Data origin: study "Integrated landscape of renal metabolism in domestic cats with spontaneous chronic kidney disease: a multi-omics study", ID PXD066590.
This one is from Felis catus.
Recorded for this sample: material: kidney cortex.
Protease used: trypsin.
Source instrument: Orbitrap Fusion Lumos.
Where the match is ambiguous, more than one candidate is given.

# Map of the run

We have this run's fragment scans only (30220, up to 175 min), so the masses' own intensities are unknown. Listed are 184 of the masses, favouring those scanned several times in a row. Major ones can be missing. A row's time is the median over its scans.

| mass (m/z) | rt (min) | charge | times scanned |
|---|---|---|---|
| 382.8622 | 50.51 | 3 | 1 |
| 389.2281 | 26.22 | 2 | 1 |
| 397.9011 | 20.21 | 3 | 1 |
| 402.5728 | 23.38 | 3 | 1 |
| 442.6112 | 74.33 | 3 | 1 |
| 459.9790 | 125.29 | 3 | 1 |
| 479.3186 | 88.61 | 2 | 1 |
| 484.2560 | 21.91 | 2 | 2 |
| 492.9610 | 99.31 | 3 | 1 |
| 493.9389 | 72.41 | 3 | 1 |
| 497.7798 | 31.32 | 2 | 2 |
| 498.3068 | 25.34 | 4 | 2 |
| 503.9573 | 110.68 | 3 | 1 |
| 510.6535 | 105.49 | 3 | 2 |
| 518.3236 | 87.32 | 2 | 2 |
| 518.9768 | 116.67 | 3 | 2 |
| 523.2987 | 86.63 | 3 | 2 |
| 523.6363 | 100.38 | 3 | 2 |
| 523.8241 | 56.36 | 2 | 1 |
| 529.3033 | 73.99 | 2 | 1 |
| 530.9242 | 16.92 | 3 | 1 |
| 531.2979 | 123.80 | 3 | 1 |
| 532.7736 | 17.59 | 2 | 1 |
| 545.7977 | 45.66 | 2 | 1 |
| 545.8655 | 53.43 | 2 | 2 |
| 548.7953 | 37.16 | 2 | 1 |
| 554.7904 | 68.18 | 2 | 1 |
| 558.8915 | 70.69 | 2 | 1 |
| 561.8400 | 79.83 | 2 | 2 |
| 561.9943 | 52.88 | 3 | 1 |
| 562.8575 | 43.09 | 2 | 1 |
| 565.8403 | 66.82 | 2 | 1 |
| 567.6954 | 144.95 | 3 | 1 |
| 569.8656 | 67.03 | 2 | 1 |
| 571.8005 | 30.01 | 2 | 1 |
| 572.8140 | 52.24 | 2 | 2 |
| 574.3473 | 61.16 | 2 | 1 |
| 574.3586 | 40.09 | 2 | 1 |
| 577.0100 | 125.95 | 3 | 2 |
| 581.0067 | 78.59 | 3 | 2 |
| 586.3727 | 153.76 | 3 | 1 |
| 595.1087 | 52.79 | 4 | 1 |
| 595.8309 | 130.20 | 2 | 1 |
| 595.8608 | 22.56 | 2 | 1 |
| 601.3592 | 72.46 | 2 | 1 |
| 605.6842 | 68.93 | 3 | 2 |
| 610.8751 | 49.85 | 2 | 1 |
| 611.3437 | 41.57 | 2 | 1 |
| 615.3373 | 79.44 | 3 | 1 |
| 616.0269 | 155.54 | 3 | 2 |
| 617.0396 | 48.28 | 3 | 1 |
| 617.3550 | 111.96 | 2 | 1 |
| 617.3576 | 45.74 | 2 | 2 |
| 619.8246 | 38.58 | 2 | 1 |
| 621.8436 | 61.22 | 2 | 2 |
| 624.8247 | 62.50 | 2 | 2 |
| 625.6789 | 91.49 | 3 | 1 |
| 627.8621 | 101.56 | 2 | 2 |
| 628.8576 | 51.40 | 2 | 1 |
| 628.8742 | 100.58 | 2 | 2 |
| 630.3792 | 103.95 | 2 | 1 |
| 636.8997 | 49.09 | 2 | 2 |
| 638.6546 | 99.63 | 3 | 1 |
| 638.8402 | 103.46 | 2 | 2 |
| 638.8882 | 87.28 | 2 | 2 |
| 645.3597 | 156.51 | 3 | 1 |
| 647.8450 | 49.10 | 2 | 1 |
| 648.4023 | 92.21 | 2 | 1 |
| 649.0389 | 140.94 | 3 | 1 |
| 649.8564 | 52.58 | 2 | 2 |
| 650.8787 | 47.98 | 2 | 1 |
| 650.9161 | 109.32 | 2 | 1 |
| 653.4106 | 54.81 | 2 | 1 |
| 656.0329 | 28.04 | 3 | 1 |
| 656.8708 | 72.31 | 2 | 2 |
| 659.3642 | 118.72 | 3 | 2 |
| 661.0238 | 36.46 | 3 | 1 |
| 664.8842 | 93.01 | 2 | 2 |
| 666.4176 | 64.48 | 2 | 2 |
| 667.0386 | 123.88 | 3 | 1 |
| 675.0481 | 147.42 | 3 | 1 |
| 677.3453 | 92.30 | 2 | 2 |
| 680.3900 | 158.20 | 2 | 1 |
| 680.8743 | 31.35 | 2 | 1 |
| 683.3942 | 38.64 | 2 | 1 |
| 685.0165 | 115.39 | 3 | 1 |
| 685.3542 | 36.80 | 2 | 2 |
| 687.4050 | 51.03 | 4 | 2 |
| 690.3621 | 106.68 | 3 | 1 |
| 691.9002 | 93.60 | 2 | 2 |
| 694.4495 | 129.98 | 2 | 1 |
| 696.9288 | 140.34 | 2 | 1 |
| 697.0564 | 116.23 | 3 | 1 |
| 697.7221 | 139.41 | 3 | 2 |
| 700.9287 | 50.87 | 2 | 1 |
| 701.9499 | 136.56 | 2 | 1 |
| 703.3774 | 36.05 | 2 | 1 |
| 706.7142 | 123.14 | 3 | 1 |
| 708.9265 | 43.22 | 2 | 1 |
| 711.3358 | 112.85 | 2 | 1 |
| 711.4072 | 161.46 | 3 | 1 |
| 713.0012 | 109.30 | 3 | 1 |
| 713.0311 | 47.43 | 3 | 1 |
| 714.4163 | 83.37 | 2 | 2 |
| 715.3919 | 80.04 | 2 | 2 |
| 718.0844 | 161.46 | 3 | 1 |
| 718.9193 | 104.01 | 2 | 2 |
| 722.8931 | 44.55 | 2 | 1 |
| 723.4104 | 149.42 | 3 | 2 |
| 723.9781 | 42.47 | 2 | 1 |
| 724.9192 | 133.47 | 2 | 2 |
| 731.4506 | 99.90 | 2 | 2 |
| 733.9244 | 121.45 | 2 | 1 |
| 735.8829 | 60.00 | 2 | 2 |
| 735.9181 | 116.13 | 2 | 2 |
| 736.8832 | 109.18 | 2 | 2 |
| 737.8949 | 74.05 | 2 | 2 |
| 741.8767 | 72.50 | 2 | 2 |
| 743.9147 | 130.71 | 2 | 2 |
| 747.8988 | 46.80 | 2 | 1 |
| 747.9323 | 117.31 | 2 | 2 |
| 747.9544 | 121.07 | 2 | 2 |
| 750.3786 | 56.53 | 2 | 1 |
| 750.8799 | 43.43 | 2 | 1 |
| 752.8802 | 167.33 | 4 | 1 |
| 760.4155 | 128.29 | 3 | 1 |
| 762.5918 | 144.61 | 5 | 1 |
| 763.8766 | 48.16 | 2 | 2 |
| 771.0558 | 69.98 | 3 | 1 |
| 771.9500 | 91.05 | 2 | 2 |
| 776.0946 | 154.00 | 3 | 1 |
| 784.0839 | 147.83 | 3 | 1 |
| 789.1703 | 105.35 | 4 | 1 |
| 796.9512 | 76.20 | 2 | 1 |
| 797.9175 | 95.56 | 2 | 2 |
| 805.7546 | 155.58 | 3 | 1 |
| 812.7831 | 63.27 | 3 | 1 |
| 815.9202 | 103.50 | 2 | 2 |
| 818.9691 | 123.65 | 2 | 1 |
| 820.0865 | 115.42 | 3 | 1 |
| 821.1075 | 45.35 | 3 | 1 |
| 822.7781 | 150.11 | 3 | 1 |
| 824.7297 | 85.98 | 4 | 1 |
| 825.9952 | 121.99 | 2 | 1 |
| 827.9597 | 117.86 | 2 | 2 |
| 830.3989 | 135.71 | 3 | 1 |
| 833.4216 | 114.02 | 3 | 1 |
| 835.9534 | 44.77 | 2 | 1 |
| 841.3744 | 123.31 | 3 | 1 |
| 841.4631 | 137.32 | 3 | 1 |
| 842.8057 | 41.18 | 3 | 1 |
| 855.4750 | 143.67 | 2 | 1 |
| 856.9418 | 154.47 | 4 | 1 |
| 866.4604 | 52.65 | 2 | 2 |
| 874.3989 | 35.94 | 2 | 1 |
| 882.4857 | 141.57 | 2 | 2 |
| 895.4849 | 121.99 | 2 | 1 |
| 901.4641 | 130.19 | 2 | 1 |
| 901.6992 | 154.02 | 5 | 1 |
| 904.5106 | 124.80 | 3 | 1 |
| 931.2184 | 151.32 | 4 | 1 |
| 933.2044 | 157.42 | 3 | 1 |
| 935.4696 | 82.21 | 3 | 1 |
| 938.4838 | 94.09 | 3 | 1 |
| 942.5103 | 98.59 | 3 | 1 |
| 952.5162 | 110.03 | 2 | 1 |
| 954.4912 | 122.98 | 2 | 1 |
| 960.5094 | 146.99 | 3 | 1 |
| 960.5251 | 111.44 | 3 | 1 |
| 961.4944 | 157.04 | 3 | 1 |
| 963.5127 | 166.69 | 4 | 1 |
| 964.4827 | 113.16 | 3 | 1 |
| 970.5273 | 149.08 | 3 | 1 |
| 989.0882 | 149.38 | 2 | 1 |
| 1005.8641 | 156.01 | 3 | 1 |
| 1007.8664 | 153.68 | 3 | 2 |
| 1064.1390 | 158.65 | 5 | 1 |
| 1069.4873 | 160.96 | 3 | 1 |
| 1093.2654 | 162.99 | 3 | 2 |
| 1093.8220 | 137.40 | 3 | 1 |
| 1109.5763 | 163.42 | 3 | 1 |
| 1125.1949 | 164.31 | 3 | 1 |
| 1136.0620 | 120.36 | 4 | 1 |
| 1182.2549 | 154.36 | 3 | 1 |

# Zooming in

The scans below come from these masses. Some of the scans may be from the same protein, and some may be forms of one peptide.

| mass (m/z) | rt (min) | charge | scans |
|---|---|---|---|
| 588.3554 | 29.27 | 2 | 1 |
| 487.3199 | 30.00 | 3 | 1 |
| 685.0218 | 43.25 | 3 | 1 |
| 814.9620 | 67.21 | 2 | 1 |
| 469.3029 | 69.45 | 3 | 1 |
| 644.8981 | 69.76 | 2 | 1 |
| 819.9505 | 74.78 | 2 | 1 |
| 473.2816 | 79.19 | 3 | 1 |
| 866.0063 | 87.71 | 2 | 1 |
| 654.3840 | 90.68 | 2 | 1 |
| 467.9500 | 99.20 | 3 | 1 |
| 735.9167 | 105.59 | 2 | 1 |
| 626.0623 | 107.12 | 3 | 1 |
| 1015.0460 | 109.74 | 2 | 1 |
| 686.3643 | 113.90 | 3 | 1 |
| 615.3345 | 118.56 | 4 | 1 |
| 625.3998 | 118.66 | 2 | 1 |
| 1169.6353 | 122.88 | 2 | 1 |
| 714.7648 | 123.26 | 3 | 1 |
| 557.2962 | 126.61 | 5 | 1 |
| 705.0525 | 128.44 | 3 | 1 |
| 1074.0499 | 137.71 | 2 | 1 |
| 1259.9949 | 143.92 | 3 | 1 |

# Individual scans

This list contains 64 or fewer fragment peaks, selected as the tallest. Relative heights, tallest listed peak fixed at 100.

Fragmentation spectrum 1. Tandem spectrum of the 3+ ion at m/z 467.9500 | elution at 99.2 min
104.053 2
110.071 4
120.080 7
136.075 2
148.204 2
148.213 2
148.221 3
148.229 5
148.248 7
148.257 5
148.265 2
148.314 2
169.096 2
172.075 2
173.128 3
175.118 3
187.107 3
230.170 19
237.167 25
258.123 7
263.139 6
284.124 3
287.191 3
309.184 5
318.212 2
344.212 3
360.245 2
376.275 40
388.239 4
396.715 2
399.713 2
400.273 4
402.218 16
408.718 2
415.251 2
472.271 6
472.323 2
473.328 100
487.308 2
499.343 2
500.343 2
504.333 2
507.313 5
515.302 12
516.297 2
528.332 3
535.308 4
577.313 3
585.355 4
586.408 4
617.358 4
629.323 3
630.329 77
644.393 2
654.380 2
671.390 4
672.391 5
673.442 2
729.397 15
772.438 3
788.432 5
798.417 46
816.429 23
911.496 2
Peak annotations:
  169.10 int(VS-H2O)
  187.11 int(VS)
  230.17 whole tag
  237.17 y(2)^2
  287.19 b(1)
  376.28 y(1)
  402.22 b(2)
  473.33 y(2)
  487.31 a(3)
  515.30 b(3)
  586.41 y(3)
  630.33 b(4)
  673.44 y(4)
  729.40 b(5)
  788.43 a(6)
  798.42 b(6)-H2O
  816.43 b(6)
  911.50 b(7)-H2O
Plausible peptides:
- (tmt)-GDIDVSLPK(tmt) (high)
From: PDZ domain-containing protein (AHNAK, A0ABI8ARC1)

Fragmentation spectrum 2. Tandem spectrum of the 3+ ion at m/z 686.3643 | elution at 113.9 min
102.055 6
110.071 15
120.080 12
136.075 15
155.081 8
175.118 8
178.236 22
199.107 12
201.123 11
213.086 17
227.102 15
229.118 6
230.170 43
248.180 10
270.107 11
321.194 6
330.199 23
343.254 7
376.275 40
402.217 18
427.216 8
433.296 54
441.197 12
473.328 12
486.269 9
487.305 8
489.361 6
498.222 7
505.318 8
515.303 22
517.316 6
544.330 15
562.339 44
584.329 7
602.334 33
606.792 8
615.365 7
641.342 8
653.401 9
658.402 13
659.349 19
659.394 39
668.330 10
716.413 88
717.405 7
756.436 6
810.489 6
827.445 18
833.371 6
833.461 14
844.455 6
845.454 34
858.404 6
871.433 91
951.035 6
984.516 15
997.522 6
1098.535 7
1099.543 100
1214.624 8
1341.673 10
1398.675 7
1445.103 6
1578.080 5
Peak annotations:
  102.06 immonium E
  155.08 int(GP)
  199.11 int(PE-CO)
  201.12 int(IS)
  213.09 int(PD)
  227.10 int(PE)
  229.12 int(DI)
  230.17 whole tag
  270.11 int(GPD)
  321.19 y(4)-H2O^2
  330.20 y(4)^2
  376.28 y(1)
  402.22 b(2)
  433.30 y(2)
  441.20 int(PDID)
  487.31 a(3)
  515.30 b(3)
  544.33 y(3)-H2O
  562.34 y(3)
  584.33 b(4)-H2O
  602.33 b(4)
  641.34 b(5)-H2O
  659.35 b(5)
  659.39 y(4)
  716.41 y(5)
  827.45 y(6)-H2O
  845.45 y(6)
  871.43 b(7)
  984.52 b(8)
  1099.54 b(9)
  1341.67 b(11)
Plausible peptides:
- (tmt)-GDISGPDIDIEGPEGK(tmt) (high)
From: PDZ domain-containing protein (AHNAK, A0ABI8ARC1)

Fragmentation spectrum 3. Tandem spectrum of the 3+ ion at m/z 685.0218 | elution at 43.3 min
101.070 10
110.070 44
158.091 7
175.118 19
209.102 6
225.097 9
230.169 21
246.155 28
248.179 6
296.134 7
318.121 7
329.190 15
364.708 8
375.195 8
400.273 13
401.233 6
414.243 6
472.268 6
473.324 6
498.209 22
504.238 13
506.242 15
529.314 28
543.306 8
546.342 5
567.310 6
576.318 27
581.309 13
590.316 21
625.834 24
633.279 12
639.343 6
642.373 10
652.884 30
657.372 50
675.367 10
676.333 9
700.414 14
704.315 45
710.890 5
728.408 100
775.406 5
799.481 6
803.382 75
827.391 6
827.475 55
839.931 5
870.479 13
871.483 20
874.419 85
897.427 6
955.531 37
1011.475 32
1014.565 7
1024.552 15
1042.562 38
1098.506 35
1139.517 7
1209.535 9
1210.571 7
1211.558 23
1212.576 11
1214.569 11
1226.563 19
Peak annotations:
  101.07 immonium Q
  110.07 immonium H
  158.09 y(1)-NH3
  175.12 y(1)
  209.10 int(HA)
  225.10 int(SH)
  230.17 whole tag
  246.16 y(2)
  296.13 int(SHA)
  375.20 y(3)
  400.27 b(2)
  504.24 y(4)
  506.24 y(9)^2
  529.31 b(3)
  581.31 b(9)-H2O^2
  590.32 b(9)^2
  625.83 b(10)^2
  633.28 y(5)
  657.37 b(4)
  675.37 b(11)^2
  700.41 a(5)
  704.32 y(6)
  710.89 b(12)^2
  728.41 b(5)
  775.41 b(13)^2
  799.48 a(6)
  803.38 y(7)
  827.39 y(15)^2
  827.48 b(6)
  839.93 b(14)^2
  874.42 y(8)
  955.53 b(7)
  1011.48 y(9)
  1014.57 a(8)
  1024.55 b(8)-H2O
  1042.56 b(8)
  1098.51 y(10)
  1209.54 y(11)-NH3
  1226.56 y(11)
Plausible peptides:
- (tmt)-GIEQAVQSHAVAEEEAR (high)
From: MICOS complex subunit MIC60 (IMMT, A0ABI7VZU1)

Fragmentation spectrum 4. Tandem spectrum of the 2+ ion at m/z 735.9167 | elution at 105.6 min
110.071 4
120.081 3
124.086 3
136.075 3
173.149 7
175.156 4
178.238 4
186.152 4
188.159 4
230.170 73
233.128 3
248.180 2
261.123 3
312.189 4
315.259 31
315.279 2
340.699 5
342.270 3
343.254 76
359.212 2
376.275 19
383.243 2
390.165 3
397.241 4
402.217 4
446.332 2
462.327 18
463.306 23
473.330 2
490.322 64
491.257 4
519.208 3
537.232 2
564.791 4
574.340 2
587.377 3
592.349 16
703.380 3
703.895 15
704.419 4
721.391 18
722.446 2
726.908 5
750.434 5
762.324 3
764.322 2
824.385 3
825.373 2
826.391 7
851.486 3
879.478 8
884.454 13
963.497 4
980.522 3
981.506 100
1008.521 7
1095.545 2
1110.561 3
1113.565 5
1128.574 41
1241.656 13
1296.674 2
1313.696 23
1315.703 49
Peak annotations:
  120.08 immonium F
  136.08 immonium Y
  230.17 whole tag
  233.13 int(PY-CO)
  261.12 int(PY)
  315.26 a(1)
  343.25 b(1)
  376.28 y(1)
  390.17 int(PYE)
  462.33 a(2)
  463.31 y(2)
  490.32 b(2)
  491.26 y(6)^2
  519.21 int(PYEE)
  537.23 int(FPYE)
  564.79 y(7)^2
  574.34 y(3)-H2O
  587.38 b(3)
  592.35 y(3)
  703.38 y(4)-H2O
  721.39 y(4)
  722.45 a(4)
  726.91 parent-H2O^2
  750.43 b(4)
  851.49 a(5)
  879.48 b(5)
  884.45 y(5)
  963.50 y(6)-H2O
  980.52 a(6)
  981.51 y(6)
  1008.52 b(6)
  1095.55 b(7)
  1110.56 y(7)-H2O
  1128.57 y(7)
Plausible peptides:
- (tmt)-LFPYEESK(tmt) (high)
From: PWWP domain-containing protein (HDGF, A0ABI7X3L9)

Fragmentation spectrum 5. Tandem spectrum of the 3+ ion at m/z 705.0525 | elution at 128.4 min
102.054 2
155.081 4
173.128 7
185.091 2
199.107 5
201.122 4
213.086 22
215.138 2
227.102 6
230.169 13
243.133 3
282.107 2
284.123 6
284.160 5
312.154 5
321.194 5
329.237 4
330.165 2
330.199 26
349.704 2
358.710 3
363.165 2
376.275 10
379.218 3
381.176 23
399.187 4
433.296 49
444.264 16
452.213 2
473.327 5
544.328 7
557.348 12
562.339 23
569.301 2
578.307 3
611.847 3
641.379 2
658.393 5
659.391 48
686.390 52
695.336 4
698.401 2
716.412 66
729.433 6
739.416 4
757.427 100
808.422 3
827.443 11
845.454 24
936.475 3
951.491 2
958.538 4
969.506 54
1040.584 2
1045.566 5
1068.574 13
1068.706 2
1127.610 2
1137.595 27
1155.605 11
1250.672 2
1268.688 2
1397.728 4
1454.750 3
Peak annotations:
  102.05 immonium E
  155.08 int(GP)
  173.13 int(SL-CO)
  185.09 int(PD-CO)
  199.11 int(PE-CO)
  201.12 int(SL)
  213.09 int(PD)
  215.14 int(IE-CO)
  227.10 int(PE)
  230.17 whole tag
  243.13 int(IE)
  284.12 int(APD)
  312.15 int(PDV)
  321.19 y(4)-H2O^2
  329.24 b(1)
  330.17 int(SLE)
  330.20 y(4)^2
  349.70 y(5)-H2O^2
  358.71 y(5)^2
  376.28 y(1)
  399.19 int(PDVS)
  433.30 y(2)
  444.26 b(2)
  544.33 y(3)-H2O
  557.35 b(3)
  562.34 y(3)
  641.38 y(4)-H2O
  658.39 a(4)
  659.39 y(4)
  686.39 b(4)
  698.40 y(5)-H2O
  716.41 y(5)
  729.43 a(5)
  739.42 b(5)-H2O
  757.43 b(5)
  827.44 y(6)-H2O
  845.45 y(6)
  951.49 b(7)-H2O
  958.54 y(7)
  969.51 b(7)
  1040.58 a(8)
  1045.57 y(8)
  1068.57 b(8)
  1127.61 y(9)-NH3
  1137.60 b(9)-H2O
  1155.61 b(9)
  1250.67 b(10)-H2O
  1268.69 b(10)
  1397.73 b(11)
  1454.75 b(12)
Plausible peptides:
- (tmt)-VDIEAPDVSLEGPEGK(tmt) (low)
- (tmt)-VDLEAPDVSLEGPEGK(tmt) (low)
From: PDZ domain-containing protein (AHNAK, A0ABI8ARC1)

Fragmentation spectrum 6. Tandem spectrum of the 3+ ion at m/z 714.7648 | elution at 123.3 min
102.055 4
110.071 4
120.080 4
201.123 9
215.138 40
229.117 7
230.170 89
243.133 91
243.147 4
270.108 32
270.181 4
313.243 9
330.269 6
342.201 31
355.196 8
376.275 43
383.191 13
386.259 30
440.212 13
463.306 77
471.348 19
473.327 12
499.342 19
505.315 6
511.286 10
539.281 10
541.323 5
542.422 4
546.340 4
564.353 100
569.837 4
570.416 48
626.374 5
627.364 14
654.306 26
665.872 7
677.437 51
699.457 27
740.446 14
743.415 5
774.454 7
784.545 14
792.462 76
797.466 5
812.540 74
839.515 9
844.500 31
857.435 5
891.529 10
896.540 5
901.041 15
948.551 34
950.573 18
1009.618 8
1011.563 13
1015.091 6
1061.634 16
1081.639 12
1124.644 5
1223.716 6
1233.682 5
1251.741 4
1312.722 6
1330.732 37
Peak annotations:
  102.06 immonium E
  201.12 int(EV-CO)
  215.14 a(2)
  229.12 int(EV)
  230.17 whole tag
  243.13 b(2)
  270.11 int(PGD)
  270.18 int(LGV)
  342.20 b(3)
  376.28 y(1)
  383.19 int(PGDL)
  440.21 int(PGDLG)
  463.31 y(2)
  471.35 int(IK(tmt))
  539.28 int(PGDLGV)
  541.32 b(8)^2
  546.34 y(3)-H2O
  564.35 y(3)
  570.42 int(VIK(tmt))
  626.37 b(10)^2
  627.36 int(K(tmt)PGD)
  665.87 y(11)^2
  677.44 y(4)
  699.46 int(EVIK(tmt))
  774.45 y(5)-H2O
  784.55 a(5)
  792.46 y(5)
  812.54 b(5)
  844.50 y(12)^2
  891.53 y(6)
  901.04 y(13)^2
  948.55 y(7)
  950.57 y(14)^2
  1015.09 y(15)^2
  1061.63 y(8)
  1081.64 b(8)
  1233.68 y(10)
  1251.74 b(10)
  1312.72 y(11)-H2O
  1330.73 y(11)
Plausible peptides:
- IEVIK(tmt)PGDLGVDLTSK(tmt) (high)
From: Electron transfer flavoprotein subunit beta (Etfb, M3VZA6)

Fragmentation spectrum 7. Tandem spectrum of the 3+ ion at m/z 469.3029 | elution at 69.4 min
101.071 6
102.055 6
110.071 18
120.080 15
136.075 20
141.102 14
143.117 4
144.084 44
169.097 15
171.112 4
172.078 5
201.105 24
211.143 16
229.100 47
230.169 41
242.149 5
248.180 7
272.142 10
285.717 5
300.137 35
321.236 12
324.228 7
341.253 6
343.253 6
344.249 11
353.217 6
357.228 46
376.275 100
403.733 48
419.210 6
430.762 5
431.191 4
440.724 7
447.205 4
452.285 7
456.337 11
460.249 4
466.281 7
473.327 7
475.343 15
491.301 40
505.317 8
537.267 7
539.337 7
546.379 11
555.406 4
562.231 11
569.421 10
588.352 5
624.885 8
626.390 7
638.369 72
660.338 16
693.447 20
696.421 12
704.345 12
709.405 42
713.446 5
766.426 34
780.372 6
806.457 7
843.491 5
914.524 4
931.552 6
Peak annotations:
  120.08 immonium F
  230.17 whole tag
  357.23 b(4)^2
  376.28 y(1)
  430.76 b(5)^2
  466.28 b(6)^2
  475.34 y(2)
  546.38 y(3)
  693.45 y(4)
  696.42 b(4)-NH3
  713.45 b(4)
  843.49 b(5)-NH3
  914.52 b(6)-NH3
  931.55 b(6)
Plausible peptides:
- (tmt)-RVIDFAVK(tmt) (high)
From: Electron transfer flavoprotein subunit beta (Etfb, M3VZA6)

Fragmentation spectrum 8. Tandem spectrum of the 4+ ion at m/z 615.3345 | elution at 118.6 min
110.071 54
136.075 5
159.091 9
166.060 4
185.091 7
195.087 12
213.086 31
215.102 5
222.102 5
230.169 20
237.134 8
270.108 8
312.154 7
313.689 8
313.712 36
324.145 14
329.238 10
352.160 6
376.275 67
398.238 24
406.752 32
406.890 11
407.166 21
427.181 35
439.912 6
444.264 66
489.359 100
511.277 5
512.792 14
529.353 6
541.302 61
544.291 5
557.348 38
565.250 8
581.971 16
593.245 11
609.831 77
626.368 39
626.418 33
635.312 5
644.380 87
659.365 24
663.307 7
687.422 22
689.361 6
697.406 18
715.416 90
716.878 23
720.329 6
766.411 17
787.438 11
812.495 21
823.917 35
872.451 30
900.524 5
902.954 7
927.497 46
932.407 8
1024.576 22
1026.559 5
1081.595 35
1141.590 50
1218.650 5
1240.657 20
Peak annotations:
  110.07 immonium H
  159.09 immonium W
  185.09 int(PD-CO)
  195.09 int(HG)
  213.09 int(PD)
  215.10 int(DV)
  230.17 whole tag
  237.13 int(VH)
  270.11 int(GPD)
  312.15 int(PDV)
  313.71 y(3)^2
  324.15 int(WH)
  329.24 b(1)
  352.16 int(DVH)
  376.28 y(1)
  398.24 y(4)-NH3^2
  406.75 y(4)^2
  406.89 y(8)^3
  407.17 int(HGPD)
  427.18 int(PDVD)
  439.91 y(9)^3
  444.26 b(2)
  489.36 y(2)
  511.28 y(11)^3
  512.79 y(6)^2
  529.35 a(3)
  541.30 y(7)^2
  557.35 b(3)
  581.97 y(13)^3
  609.83 y(8)^2
  626.37 b(4)-H2O
  626.42 y(3)
  644.38 b(4)
  659.37 y(9)^2
  663.31 int(PDVDVH)
  687.42 a(5)
  689.36 b(11)^2
  697.41 b(5)-H2O
  715.42 b(5)
  716.88 y(10)^2
  812.50 y(4)
  823.92 b(14)^2
  872.45 y(13)^2
  927.50 b(7)
  1024.58 y(6)
  1026.56 b(8)
  1081.60 y(7)
  1141.59 b(9)
  1218.65 y(8)
  1240.66 b(10)
Plausible peptides:
- (tmt)-VDISAPDVDVHGPDWHLK(tmt) (high)
From: PDZ domain-containing protein (AHNAK, A0ABI8ARC1)

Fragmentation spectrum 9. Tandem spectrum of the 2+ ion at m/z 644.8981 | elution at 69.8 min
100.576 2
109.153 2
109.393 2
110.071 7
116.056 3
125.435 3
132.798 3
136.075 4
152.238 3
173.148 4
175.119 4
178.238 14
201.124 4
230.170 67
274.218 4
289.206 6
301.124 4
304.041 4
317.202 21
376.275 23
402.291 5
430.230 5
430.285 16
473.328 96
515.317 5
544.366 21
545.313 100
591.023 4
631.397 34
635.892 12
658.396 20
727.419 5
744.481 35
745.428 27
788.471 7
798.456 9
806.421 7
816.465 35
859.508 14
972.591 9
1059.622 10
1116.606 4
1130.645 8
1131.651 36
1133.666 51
Peak annotations:
  201.12 int(IS)
  230.17 whole tag
  289.21 a(1)
  317.20 b(1)
  376.28 y(1)
  402.29 a(2)
  430.29 b(2)
  473.33 y(2)
  544.37 y(3)
  545.31 b(3)
  631.40 y(4)
  635.89 parent-H2O^2
  658.40 b(4)
  727.42 b(5)-H2O
  744.48 y(5)
  745.43 b(5)
  788.47 a(6)
  798.46 b(6)-H2O
  816.47 b(6)
  859.51 y(6)
  972.59 y(7)
Plausible peptides:
- (tmt)-SLDISAPK(tmt) (high)
From: PDZ domain-containing protein (AHNAK, A0ABI8ARC1)

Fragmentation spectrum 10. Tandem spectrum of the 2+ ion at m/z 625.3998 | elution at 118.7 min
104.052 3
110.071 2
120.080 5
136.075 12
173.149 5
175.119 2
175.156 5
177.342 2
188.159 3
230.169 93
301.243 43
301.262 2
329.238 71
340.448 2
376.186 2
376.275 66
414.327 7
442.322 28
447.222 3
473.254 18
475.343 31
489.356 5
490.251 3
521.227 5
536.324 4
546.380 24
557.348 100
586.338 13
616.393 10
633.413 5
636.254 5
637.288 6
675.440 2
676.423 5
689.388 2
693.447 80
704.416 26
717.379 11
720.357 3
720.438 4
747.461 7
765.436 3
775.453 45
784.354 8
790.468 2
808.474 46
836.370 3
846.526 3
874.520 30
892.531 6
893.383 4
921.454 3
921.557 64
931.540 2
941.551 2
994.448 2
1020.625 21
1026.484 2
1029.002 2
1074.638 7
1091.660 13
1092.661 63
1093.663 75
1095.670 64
Relative to scan 7, this peptide measures about 156.10 Da lighter. Shared peaks include that scan's y(1), y(2), y(3) and y(4). Shifted by that mass: scan 7's b(4) to 557.35 (b(3) here), b(6) to 775.45 (b(5) here).
Peak annotations:
  120.08 immonium F
  230.17 whole tag
  301.24 a(1)
  329.24 b(1)
  376.19 int(IDF)
  376.28 y(1)
  414.33 a(2)
  442.32 b(2)
  447.22 int(IDFA)
  475.34 y(2)
  546.38 y(3)
  557.35 b(3)
  616.39 parent-H2O^2
  675.44 y(4)-H2O
  676.42 y(4)-NH3
  693.45 y(4)
  704.42 b(4)
  747.46 a(5)
  775.45 b(5)
  790.47 y(5)-H2O
  808.47 y(5)
  846.53 a(6)
  874.52 b(6)
  921.56 y(6)
Plausible peptides:
- (tmt)-VIDFAVK(tmt) (high)
From: Electron transfer flavoprotein subunit beta (Etfb, M3VZA6)

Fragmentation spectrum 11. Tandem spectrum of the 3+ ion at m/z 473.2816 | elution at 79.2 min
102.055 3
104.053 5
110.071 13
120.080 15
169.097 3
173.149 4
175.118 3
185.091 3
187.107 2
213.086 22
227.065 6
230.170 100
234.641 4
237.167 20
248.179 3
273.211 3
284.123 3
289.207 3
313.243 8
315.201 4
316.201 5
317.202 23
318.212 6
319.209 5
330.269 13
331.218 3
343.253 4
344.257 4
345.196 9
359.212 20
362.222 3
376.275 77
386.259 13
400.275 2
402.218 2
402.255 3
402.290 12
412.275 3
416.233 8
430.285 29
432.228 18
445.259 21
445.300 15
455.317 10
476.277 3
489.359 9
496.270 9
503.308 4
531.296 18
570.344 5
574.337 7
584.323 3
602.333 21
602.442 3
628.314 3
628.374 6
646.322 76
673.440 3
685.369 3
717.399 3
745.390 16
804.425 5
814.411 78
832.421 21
Peak annotations:
  169.10 int(VS-H2O)
  187.11 int(VS)
  230.17 whole tag
  237.17 y(2)^2
  289.21 a(1)
  317.20 b(1)
  376.28 y(1)
  432.23 b(2)
  455.32 y(2)-H2O
  531.30 b(3)
  628.31 b(4)-H2O
  646.32 b(4)
  673.44 y(4)
  717.40 a(5)
  745.39 b(5)
  804.43 a(6)
  814.41 b(6)-H2O
  832.42 b(6)
Plausible peptides:
- (tmt)-SDVDVSLPK(tmt) (high)
From: PDZ domain-containing protein (AHNAK, A0ABI8ARC1)

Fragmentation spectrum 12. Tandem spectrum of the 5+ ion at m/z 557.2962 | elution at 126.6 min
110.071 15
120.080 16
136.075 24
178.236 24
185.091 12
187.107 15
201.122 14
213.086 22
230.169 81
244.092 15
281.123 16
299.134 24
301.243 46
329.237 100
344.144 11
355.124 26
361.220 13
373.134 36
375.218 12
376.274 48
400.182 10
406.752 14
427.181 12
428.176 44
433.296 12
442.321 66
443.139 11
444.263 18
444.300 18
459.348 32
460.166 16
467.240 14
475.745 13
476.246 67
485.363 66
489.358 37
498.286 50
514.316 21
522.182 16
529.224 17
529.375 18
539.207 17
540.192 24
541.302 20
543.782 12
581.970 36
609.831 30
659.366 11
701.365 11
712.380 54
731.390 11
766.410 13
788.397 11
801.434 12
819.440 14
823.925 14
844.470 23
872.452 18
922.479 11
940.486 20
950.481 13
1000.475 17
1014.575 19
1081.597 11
Peak annotations:
  110.07 immonium H
  230.17 whole tag
  344.14 int(DID)
  376.27 y(1)
  406.75 y(4)^2
  427.18 int(DVPD)
  489.36 y(2)
  498.29 b(3)
  541.30 y(7)^2
  581.97 y(13)^3
  609.83 y(8)^2
  659.37 y(9)^2
  712.38 b(5)
  766.41 y(11)^2
  823.93 y(12)^2
  872.45 y(13)^2
  922.48 b(7)-H2O
  940.49 b(7)
  1081.60 y(7)
Plausible peptides:
- (tmt)-GPNVDIDVPDVDVHGPDWHLK(tmt) (high)
From: PDZ domain-containing protein (AHNAK, A0ABI8ARC1)

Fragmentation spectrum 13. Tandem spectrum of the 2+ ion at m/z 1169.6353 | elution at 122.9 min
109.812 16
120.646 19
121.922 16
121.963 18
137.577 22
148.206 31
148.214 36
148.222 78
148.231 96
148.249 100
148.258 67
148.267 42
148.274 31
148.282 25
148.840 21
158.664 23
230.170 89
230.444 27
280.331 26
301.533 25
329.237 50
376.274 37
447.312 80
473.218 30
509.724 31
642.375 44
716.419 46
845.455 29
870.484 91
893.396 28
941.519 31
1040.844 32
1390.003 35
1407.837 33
Peak annotations:
  230.17 whole tag
  329.24 b(1)
  376.27 y(1)
  447.31 y(2)
  642.38 b(4)
  716.42 y(5)
  845.46 y(6)
  870.48 b(6)
  941.52 b(7)
Plausible peptides:
- (tmt)-VQANLDAPDINIEGPDAK(tmt) (fairly high)
From: PDZ domain-containing protein (AHNAK, A0ABI8ARC1)

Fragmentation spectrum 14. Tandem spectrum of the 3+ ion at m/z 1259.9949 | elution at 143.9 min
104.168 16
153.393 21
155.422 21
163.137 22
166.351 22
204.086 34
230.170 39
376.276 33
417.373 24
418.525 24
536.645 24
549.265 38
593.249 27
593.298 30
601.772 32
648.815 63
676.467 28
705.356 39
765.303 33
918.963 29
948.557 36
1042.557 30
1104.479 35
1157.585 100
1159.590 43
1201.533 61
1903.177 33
Peak annotations:
  230.17 whole tag
  376.28 y(1)
  549.27 b(9)^2
  648.82 b(11)^2
  705.36 b(12)^2
  948.56 y(7)
  1159.59 b(22)^2
Plausible peptides:
- (tmt)-MEGGGAEVHAQLPSLEGGLSAPGVNLEGTDVSLK(tmt) (low)
From: PDZ domain-containing protein (AHNAK, A0ABI8ARC1), if the peptide is right

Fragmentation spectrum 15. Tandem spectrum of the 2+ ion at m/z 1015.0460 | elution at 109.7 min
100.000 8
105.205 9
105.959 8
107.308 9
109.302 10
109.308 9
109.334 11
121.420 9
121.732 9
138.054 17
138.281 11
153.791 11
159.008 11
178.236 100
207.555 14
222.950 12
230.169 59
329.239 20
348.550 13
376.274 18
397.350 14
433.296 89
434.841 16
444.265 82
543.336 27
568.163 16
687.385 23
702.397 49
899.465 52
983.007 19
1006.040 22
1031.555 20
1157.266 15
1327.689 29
Peak annotations:
  230.17 whole tag
  329.24 b(1)
  376.27 y(1)
  433.30 y(2)
  444.27 b(2)
  543.34 b(3)
  687.39 b(5)
  702.40 y(5)
  899.47 b(7)
  1006.04 parent-H2O^2
  1031.56 y(8)
  1327.69 b(11)
Plausible peptides:
- (tmt)-VDVSGPDVSIEGPDGK(tmt) (high)
From: PDZ domain-containing protein (AHNAK, A0ABI8ARC1)

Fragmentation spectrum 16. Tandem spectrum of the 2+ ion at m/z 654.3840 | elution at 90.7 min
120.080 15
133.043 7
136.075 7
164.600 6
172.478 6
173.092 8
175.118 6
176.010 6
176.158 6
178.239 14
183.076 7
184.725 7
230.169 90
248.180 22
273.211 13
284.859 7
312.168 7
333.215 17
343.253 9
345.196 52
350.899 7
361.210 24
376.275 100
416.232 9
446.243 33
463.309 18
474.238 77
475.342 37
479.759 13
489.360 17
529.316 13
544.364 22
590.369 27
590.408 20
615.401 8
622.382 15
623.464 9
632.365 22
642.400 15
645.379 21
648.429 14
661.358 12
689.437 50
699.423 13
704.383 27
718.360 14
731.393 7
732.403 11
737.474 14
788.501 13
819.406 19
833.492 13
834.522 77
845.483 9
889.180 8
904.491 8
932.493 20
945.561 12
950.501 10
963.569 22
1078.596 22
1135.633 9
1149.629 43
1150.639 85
Peak annotations:
  120.08 immonium F
  230.17 whole tag
  345.20 b(1)
  376.28 y(1)
  446.24 a(2)
  474.24 b(2)
  489.36 y(2)
  590.41 y(3)
  645.38 parent-H2O^2
  718.36 b(4)
  737.47 y(4)
  819.41 b(5)
  834.52 y(5)
  904.49 a(6)
  932.49 b(6)
  945.56 y(6)-H2O
  963.57 y(6)
Plausible peptides:
- (tmt)-DEPFTLK(tmt) (high)
From: PDZ domain-containing protein (GIPC2, A0ABI7XIZ9)

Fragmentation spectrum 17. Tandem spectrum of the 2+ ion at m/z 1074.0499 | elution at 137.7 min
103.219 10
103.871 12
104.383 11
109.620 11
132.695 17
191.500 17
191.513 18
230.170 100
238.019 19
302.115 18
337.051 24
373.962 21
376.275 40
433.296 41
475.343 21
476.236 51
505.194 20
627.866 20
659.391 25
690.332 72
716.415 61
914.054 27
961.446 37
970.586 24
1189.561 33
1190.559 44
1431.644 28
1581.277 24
Peak annotations:
  230.17 whole tag
  376.28 y(1)
  433.30 y(2)
  476.24 b(2)
  659.39 y(4)
  690.33 b(4)
  716.42 y(5)
  961.45 b(7)
  1189.56 b(9)
  1190.56 b(9) M+1
Plausible peptides:
- (tmt)-MDVDVGDIDIEGPEGK(tmt) (high)
From: PDZ domain-containing protein (AHNAK, A0ABI8ARC1)

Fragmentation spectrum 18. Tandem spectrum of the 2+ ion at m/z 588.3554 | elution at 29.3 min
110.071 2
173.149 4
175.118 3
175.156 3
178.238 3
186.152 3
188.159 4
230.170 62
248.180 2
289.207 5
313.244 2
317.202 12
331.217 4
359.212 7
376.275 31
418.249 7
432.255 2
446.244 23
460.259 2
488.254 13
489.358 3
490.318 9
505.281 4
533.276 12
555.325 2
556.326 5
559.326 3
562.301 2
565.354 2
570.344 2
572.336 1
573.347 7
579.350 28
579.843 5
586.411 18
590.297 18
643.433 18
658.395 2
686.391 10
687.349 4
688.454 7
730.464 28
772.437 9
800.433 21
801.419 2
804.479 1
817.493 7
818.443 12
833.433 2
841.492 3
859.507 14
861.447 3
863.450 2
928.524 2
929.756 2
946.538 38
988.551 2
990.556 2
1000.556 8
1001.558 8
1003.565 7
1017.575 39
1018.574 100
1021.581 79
Peak annotations:
  230.17 whole tag
  289.21 a(1)
  317.20 b(1)
  376.28 y(1)
  418.25 a(2)
  446.24 b(2)
  489.36 y(2)
  505.28 a(3)
  533.28 b(3)
  562.30 a(4)
  579.35 parent-H2O^2
  579.84 parent-NH3^2
  586.41 y(3)
  590.30 b(4)
  643.43 y(4)
  687.35 b(5)
  730.46 y(5)
  772.44 a(6)
  800.43 b(6)
  841.49 y(6)-H2O
  859.51 y(6)
Plausible peptides:
- (tmt)-SESGPLK(tmt) (high)
From: MICOS complex subunit MIC60 (IMMT, A0ABI7VZU1)

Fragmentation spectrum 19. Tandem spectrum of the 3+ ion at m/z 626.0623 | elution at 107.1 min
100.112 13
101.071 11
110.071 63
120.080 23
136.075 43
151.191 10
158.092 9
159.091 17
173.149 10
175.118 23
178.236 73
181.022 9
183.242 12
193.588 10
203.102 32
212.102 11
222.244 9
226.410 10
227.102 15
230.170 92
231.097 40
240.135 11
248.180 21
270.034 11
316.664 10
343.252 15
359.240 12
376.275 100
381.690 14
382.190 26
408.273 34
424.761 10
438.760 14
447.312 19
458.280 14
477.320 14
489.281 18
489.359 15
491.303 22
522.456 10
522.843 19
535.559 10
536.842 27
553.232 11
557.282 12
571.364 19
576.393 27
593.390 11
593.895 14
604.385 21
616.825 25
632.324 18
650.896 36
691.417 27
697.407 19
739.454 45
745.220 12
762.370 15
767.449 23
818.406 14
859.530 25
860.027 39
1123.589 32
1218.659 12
Peak annotations:
  230.17 whole tag
  343.25 b(1)
  376.28 y(1)
  408.27 b(3)^2
  489.36 y(2)
  536.84 b(6)^2
  576.39 y(3)
  593.39 b(7)^2
  593.90 b(7)^2 M+1
  650.90 b(8)^2
  691.42 y(4)
Plausible peptides:
- (tmt)-IK(tmt)DGSLIDSIK(tmt) (high)
From: PDZ domain-containing protein (GIPC2, A0ABI7XIZ9)

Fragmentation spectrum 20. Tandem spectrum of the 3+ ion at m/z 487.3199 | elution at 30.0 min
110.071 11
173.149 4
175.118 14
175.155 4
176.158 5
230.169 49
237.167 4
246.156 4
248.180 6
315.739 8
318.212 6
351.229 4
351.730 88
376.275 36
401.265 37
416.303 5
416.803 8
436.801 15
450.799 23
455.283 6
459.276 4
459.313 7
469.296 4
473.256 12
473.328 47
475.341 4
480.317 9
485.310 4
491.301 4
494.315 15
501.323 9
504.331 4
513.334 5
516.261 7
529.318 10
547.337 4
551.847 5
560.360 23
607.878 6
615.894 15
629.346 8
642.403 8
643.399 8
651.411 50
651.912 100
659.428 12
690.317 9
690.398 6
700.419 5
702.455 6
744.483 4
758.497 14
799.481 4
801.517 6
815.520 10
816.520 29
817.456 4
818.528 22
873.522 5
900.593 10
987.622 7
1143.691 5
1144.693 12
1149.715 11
Peak annotations:
  230.17 whole tag
  237.17 y(2)^2
  376.28 y(1)
  450.80 b(4)^2
  459.31 y(4)^2
  473.33 y(2)
  485.31 b(5)-H2O^2
  494.32 b(5)^2
  560.36 y(3)
  900.59 b(4)
  987.62 b(5)
Plausible peptides:
- (tmt)-VDVK(tmt)SPK(tmt) (fairly high)
From: PDZ domain-containing protein (AHNAK, A0ABI8ARC1)

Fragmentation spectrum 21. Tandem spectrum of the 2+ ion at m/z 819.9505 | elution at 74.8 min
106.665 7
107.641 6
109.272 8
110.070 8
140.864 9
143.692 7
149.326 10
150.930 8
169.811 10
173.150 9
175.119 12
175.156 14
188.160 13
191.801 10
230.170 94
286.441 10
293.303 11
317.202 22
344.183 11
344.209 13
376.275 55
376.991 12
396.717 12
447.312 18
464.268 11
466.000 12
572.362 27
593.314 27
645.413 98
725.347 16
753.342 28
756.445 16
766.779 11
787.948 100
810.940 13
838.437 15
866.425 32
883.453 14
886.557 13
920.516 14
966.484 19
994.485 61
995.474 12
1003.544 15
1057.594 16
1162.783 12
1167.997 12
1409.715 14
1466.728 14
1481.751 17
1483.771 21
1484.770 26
Peak annotations:
  230.17 whole tag
  317.20 b(1)
  376.28 y(1)
  447.31 y(2)
  464.27 b(2)
  593.31 b(3)
  645.41 y(4)
  725.35 a(4)
  753.34 b(4)
  756.45 y(5)-NH3
  810.94 parent-H2O^2
  838.44 a(5)
  866.43 b(5)
  886.56 y(6)
  966.48 a(6)
  994.49 b(6)
Plausible peptides:
- (tmt)-SFEC(cam)LQPTAK(tmt) (high)
From: Acrosin (CFI, A0ABI7ZBP8)

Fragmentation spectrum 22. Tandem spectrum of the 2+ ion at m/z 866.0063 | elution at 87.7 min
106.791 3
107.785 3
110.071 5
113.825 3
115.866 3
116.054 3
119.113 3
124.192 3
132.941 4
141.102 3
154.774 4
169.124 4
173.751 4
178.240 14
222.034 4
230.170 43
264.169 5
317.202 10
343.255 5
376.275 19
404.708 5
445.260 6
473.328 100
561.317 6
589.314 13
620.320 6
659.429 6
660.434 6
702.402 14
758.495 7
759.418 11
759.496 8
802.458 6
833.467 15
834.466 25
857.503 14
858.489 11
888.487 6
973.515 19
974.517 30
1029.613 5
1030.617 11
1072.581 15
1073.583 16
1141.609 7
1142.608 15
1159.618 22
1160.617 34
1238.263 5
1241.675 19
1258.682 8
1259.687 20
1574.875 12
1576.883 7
Peak annotations:
  230.17 whole tag
  317.20 b(1)
  376.28 y(1)
  445.26 b(2)
  473.33 y(2)
  561.32 a(4)
  589.31 b(4)
  659.43 y(4)
  702.40 b(5)
  758.50 y(5)
  759.42 b(6)
  858.49 b(7)
  973.52 b(8)
  1029.61 y(8)
  1072.58 b(9)
  1073.58 b(9) M+1
  1141.61 b(10)-H2O
  1159.62 b(10)
  1258.68 b(11)
Plausible peptides:
- (tmt)-SQGSIGVDVSVPK(tmt) (high)
From: PDZ domain-containing protein (AHNAK, A0ABI8ARC1)

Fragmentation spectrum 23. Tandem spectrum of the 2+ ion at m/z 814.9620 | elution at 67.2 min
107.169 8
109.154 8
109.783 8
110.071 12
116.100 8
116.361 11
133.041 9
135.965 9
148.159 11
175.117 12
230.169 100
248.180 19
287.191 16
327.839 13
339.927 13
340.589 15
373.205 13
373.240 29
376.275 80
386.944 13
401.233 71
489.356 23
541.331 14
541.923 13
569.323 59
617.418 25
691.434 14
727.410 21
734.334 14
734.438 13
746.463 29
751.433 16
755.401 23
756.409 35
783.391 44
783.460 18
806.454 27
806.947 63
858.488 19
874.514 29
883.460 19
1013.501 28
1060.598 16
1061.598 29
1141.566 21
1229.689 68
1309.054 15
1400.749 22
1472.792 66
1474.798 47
Peak annotations:
  230.17 whole tag
  287.19 b(1)
  373.24 a(2)
  376.28 y(1)
  401.23 b(2)
  489.36 y(2)
  541.33 a(4)
  569.32 b(4)
  617.42 y(3)
  727.41 a(5)
  746.46 y(4)
  755.40 b(5)
  874.51 y(5)
  883.46 b(6)
  1060.60 y(6)
Plausible peptides:
- (tmt)-GNPAWQEQLK(tmt) (high)
From: Glutamate--tRNA ligase (EPRS1, A0ABI7W2Q3)

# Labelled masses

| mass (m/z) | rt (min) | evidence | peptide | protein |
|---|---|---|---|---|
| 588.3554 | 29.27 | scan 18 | (tmt)-SESGPLK(tmt) | IMMT |
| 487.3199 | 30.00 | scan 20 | (tmt)-VDVK(tmt)SPK(tmt) | AHNAK |
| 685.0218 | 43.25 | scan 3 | (tmt)-GIEQAVQSHAVAEEEAR | IMMT |
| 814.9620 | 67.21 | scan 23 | (tmt)-GNPAWQEQLK(tmt) | EPRS1 |
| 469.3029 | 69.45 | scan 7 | (tmt)-RVIDFAVK(tmt) | Etfb |
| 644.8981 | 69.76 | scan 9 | (tmt)-SLDISAPK(tmt) | AHNAK |
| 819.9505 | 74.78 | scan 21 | (tmt)-SFEC(cam)LQPTAK(tmt) | CFI |
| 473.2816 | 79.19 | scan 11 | (tmt)-SDVDVSLPK(tmt) | AHNAK |
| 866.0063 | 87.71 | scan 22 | (tmt)-SQGSIGVDVSVPK(tmt) | AHNAK |
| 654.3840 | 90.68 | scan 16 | (tmt)-DEPFTLK(tmt) | GIPC2 |
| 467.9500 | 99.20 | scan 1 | (tmt)-GDIDVSLPK(tmt) | AHNAK |
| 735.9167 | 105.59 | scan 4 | (tmt)-LFPYEESK(tmt) | HDGF |
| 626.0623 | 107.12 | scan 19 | (tmt)-IK(tmt)DGSLIDSIK(tmt) | GIPC2 |
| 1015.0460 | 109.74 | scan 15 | (tmt)-VDVSGPDVSIEGPDGK(tmt) | AHNAK |
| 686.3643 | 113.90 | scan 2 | (tmt)-GDISGPDIDIEGPEGK(tmt) | AHNAK |
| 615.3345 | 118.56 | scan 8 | (tmt)-VDISAPDVDVHGPDWHLK(tmt) | AHNAK |
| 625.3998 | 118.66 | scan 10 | (tmt)-VIDFAVK(tmt) | Etfb |
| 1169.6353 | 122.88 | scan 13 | (tmt)-VQANLDAPDINIEGPDAK(tmt) | AHNAK |
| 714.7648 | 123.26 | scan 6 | IEVIK(tmt)PGDLGVDLTSK(tmt) | Etfb |
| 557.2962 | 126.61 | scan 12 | (tmt)-GPNVDIDVPDVDVHGPDWHLK(tmt) | AHNAK |
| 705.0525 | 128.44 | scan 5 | (tmt)-VDIEAPDVSLEGPEGK(tmt) (I or L uncertain) | AHNAK |
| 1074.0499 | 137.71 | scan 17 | (tmt)-MDVDVGDIDIEGPEGK(tmt) | AHNAK |
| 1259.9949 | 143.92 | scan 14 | (tmt)-MEGGGAEVHAQLPSLEGGLSAPGVNLEGTDVSLK(tmt) (uncertain) | AHNAK, if the peptide is right |

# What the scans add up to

- Scans 1, 2, 5, 8, 9, 11, 12, 13, 15, 17, 20 and 22: 12 peptides of PDZ domain-containing protein (AHNAK, A0ABI8ARC1). These scans cover residues 397-409, 783-798, 1160-1175, 1362-1379, 1618-1633, 2286-2301, 3546-3554, 4282-4302, 4388-4396, 4767-4774, 4933-4939 and 5023-5040 of its 5751 residues. Scan 14 may belong here too.
- Scans 3 and 18: 2 peptides of MICOS complex subunit MIC60 (IMMT, A0ABI7VZU1). These scans cover residues 104-110 and 547-563 of its 757 residues.
- Scans 6, 7 and 10: 3 peptides of Electron transfer flavoprotein subunit beta (Etfb, M3VZA6). These scans cover residues 12-19 and 206-221 of its 255 residues.
- Scans 16 and 19: 2 peptides of PDZ domain-containing protein (GIPC2, A0ABI7XIZ9). These scans cover residues 144-154 and 188-194 of its 313 residues.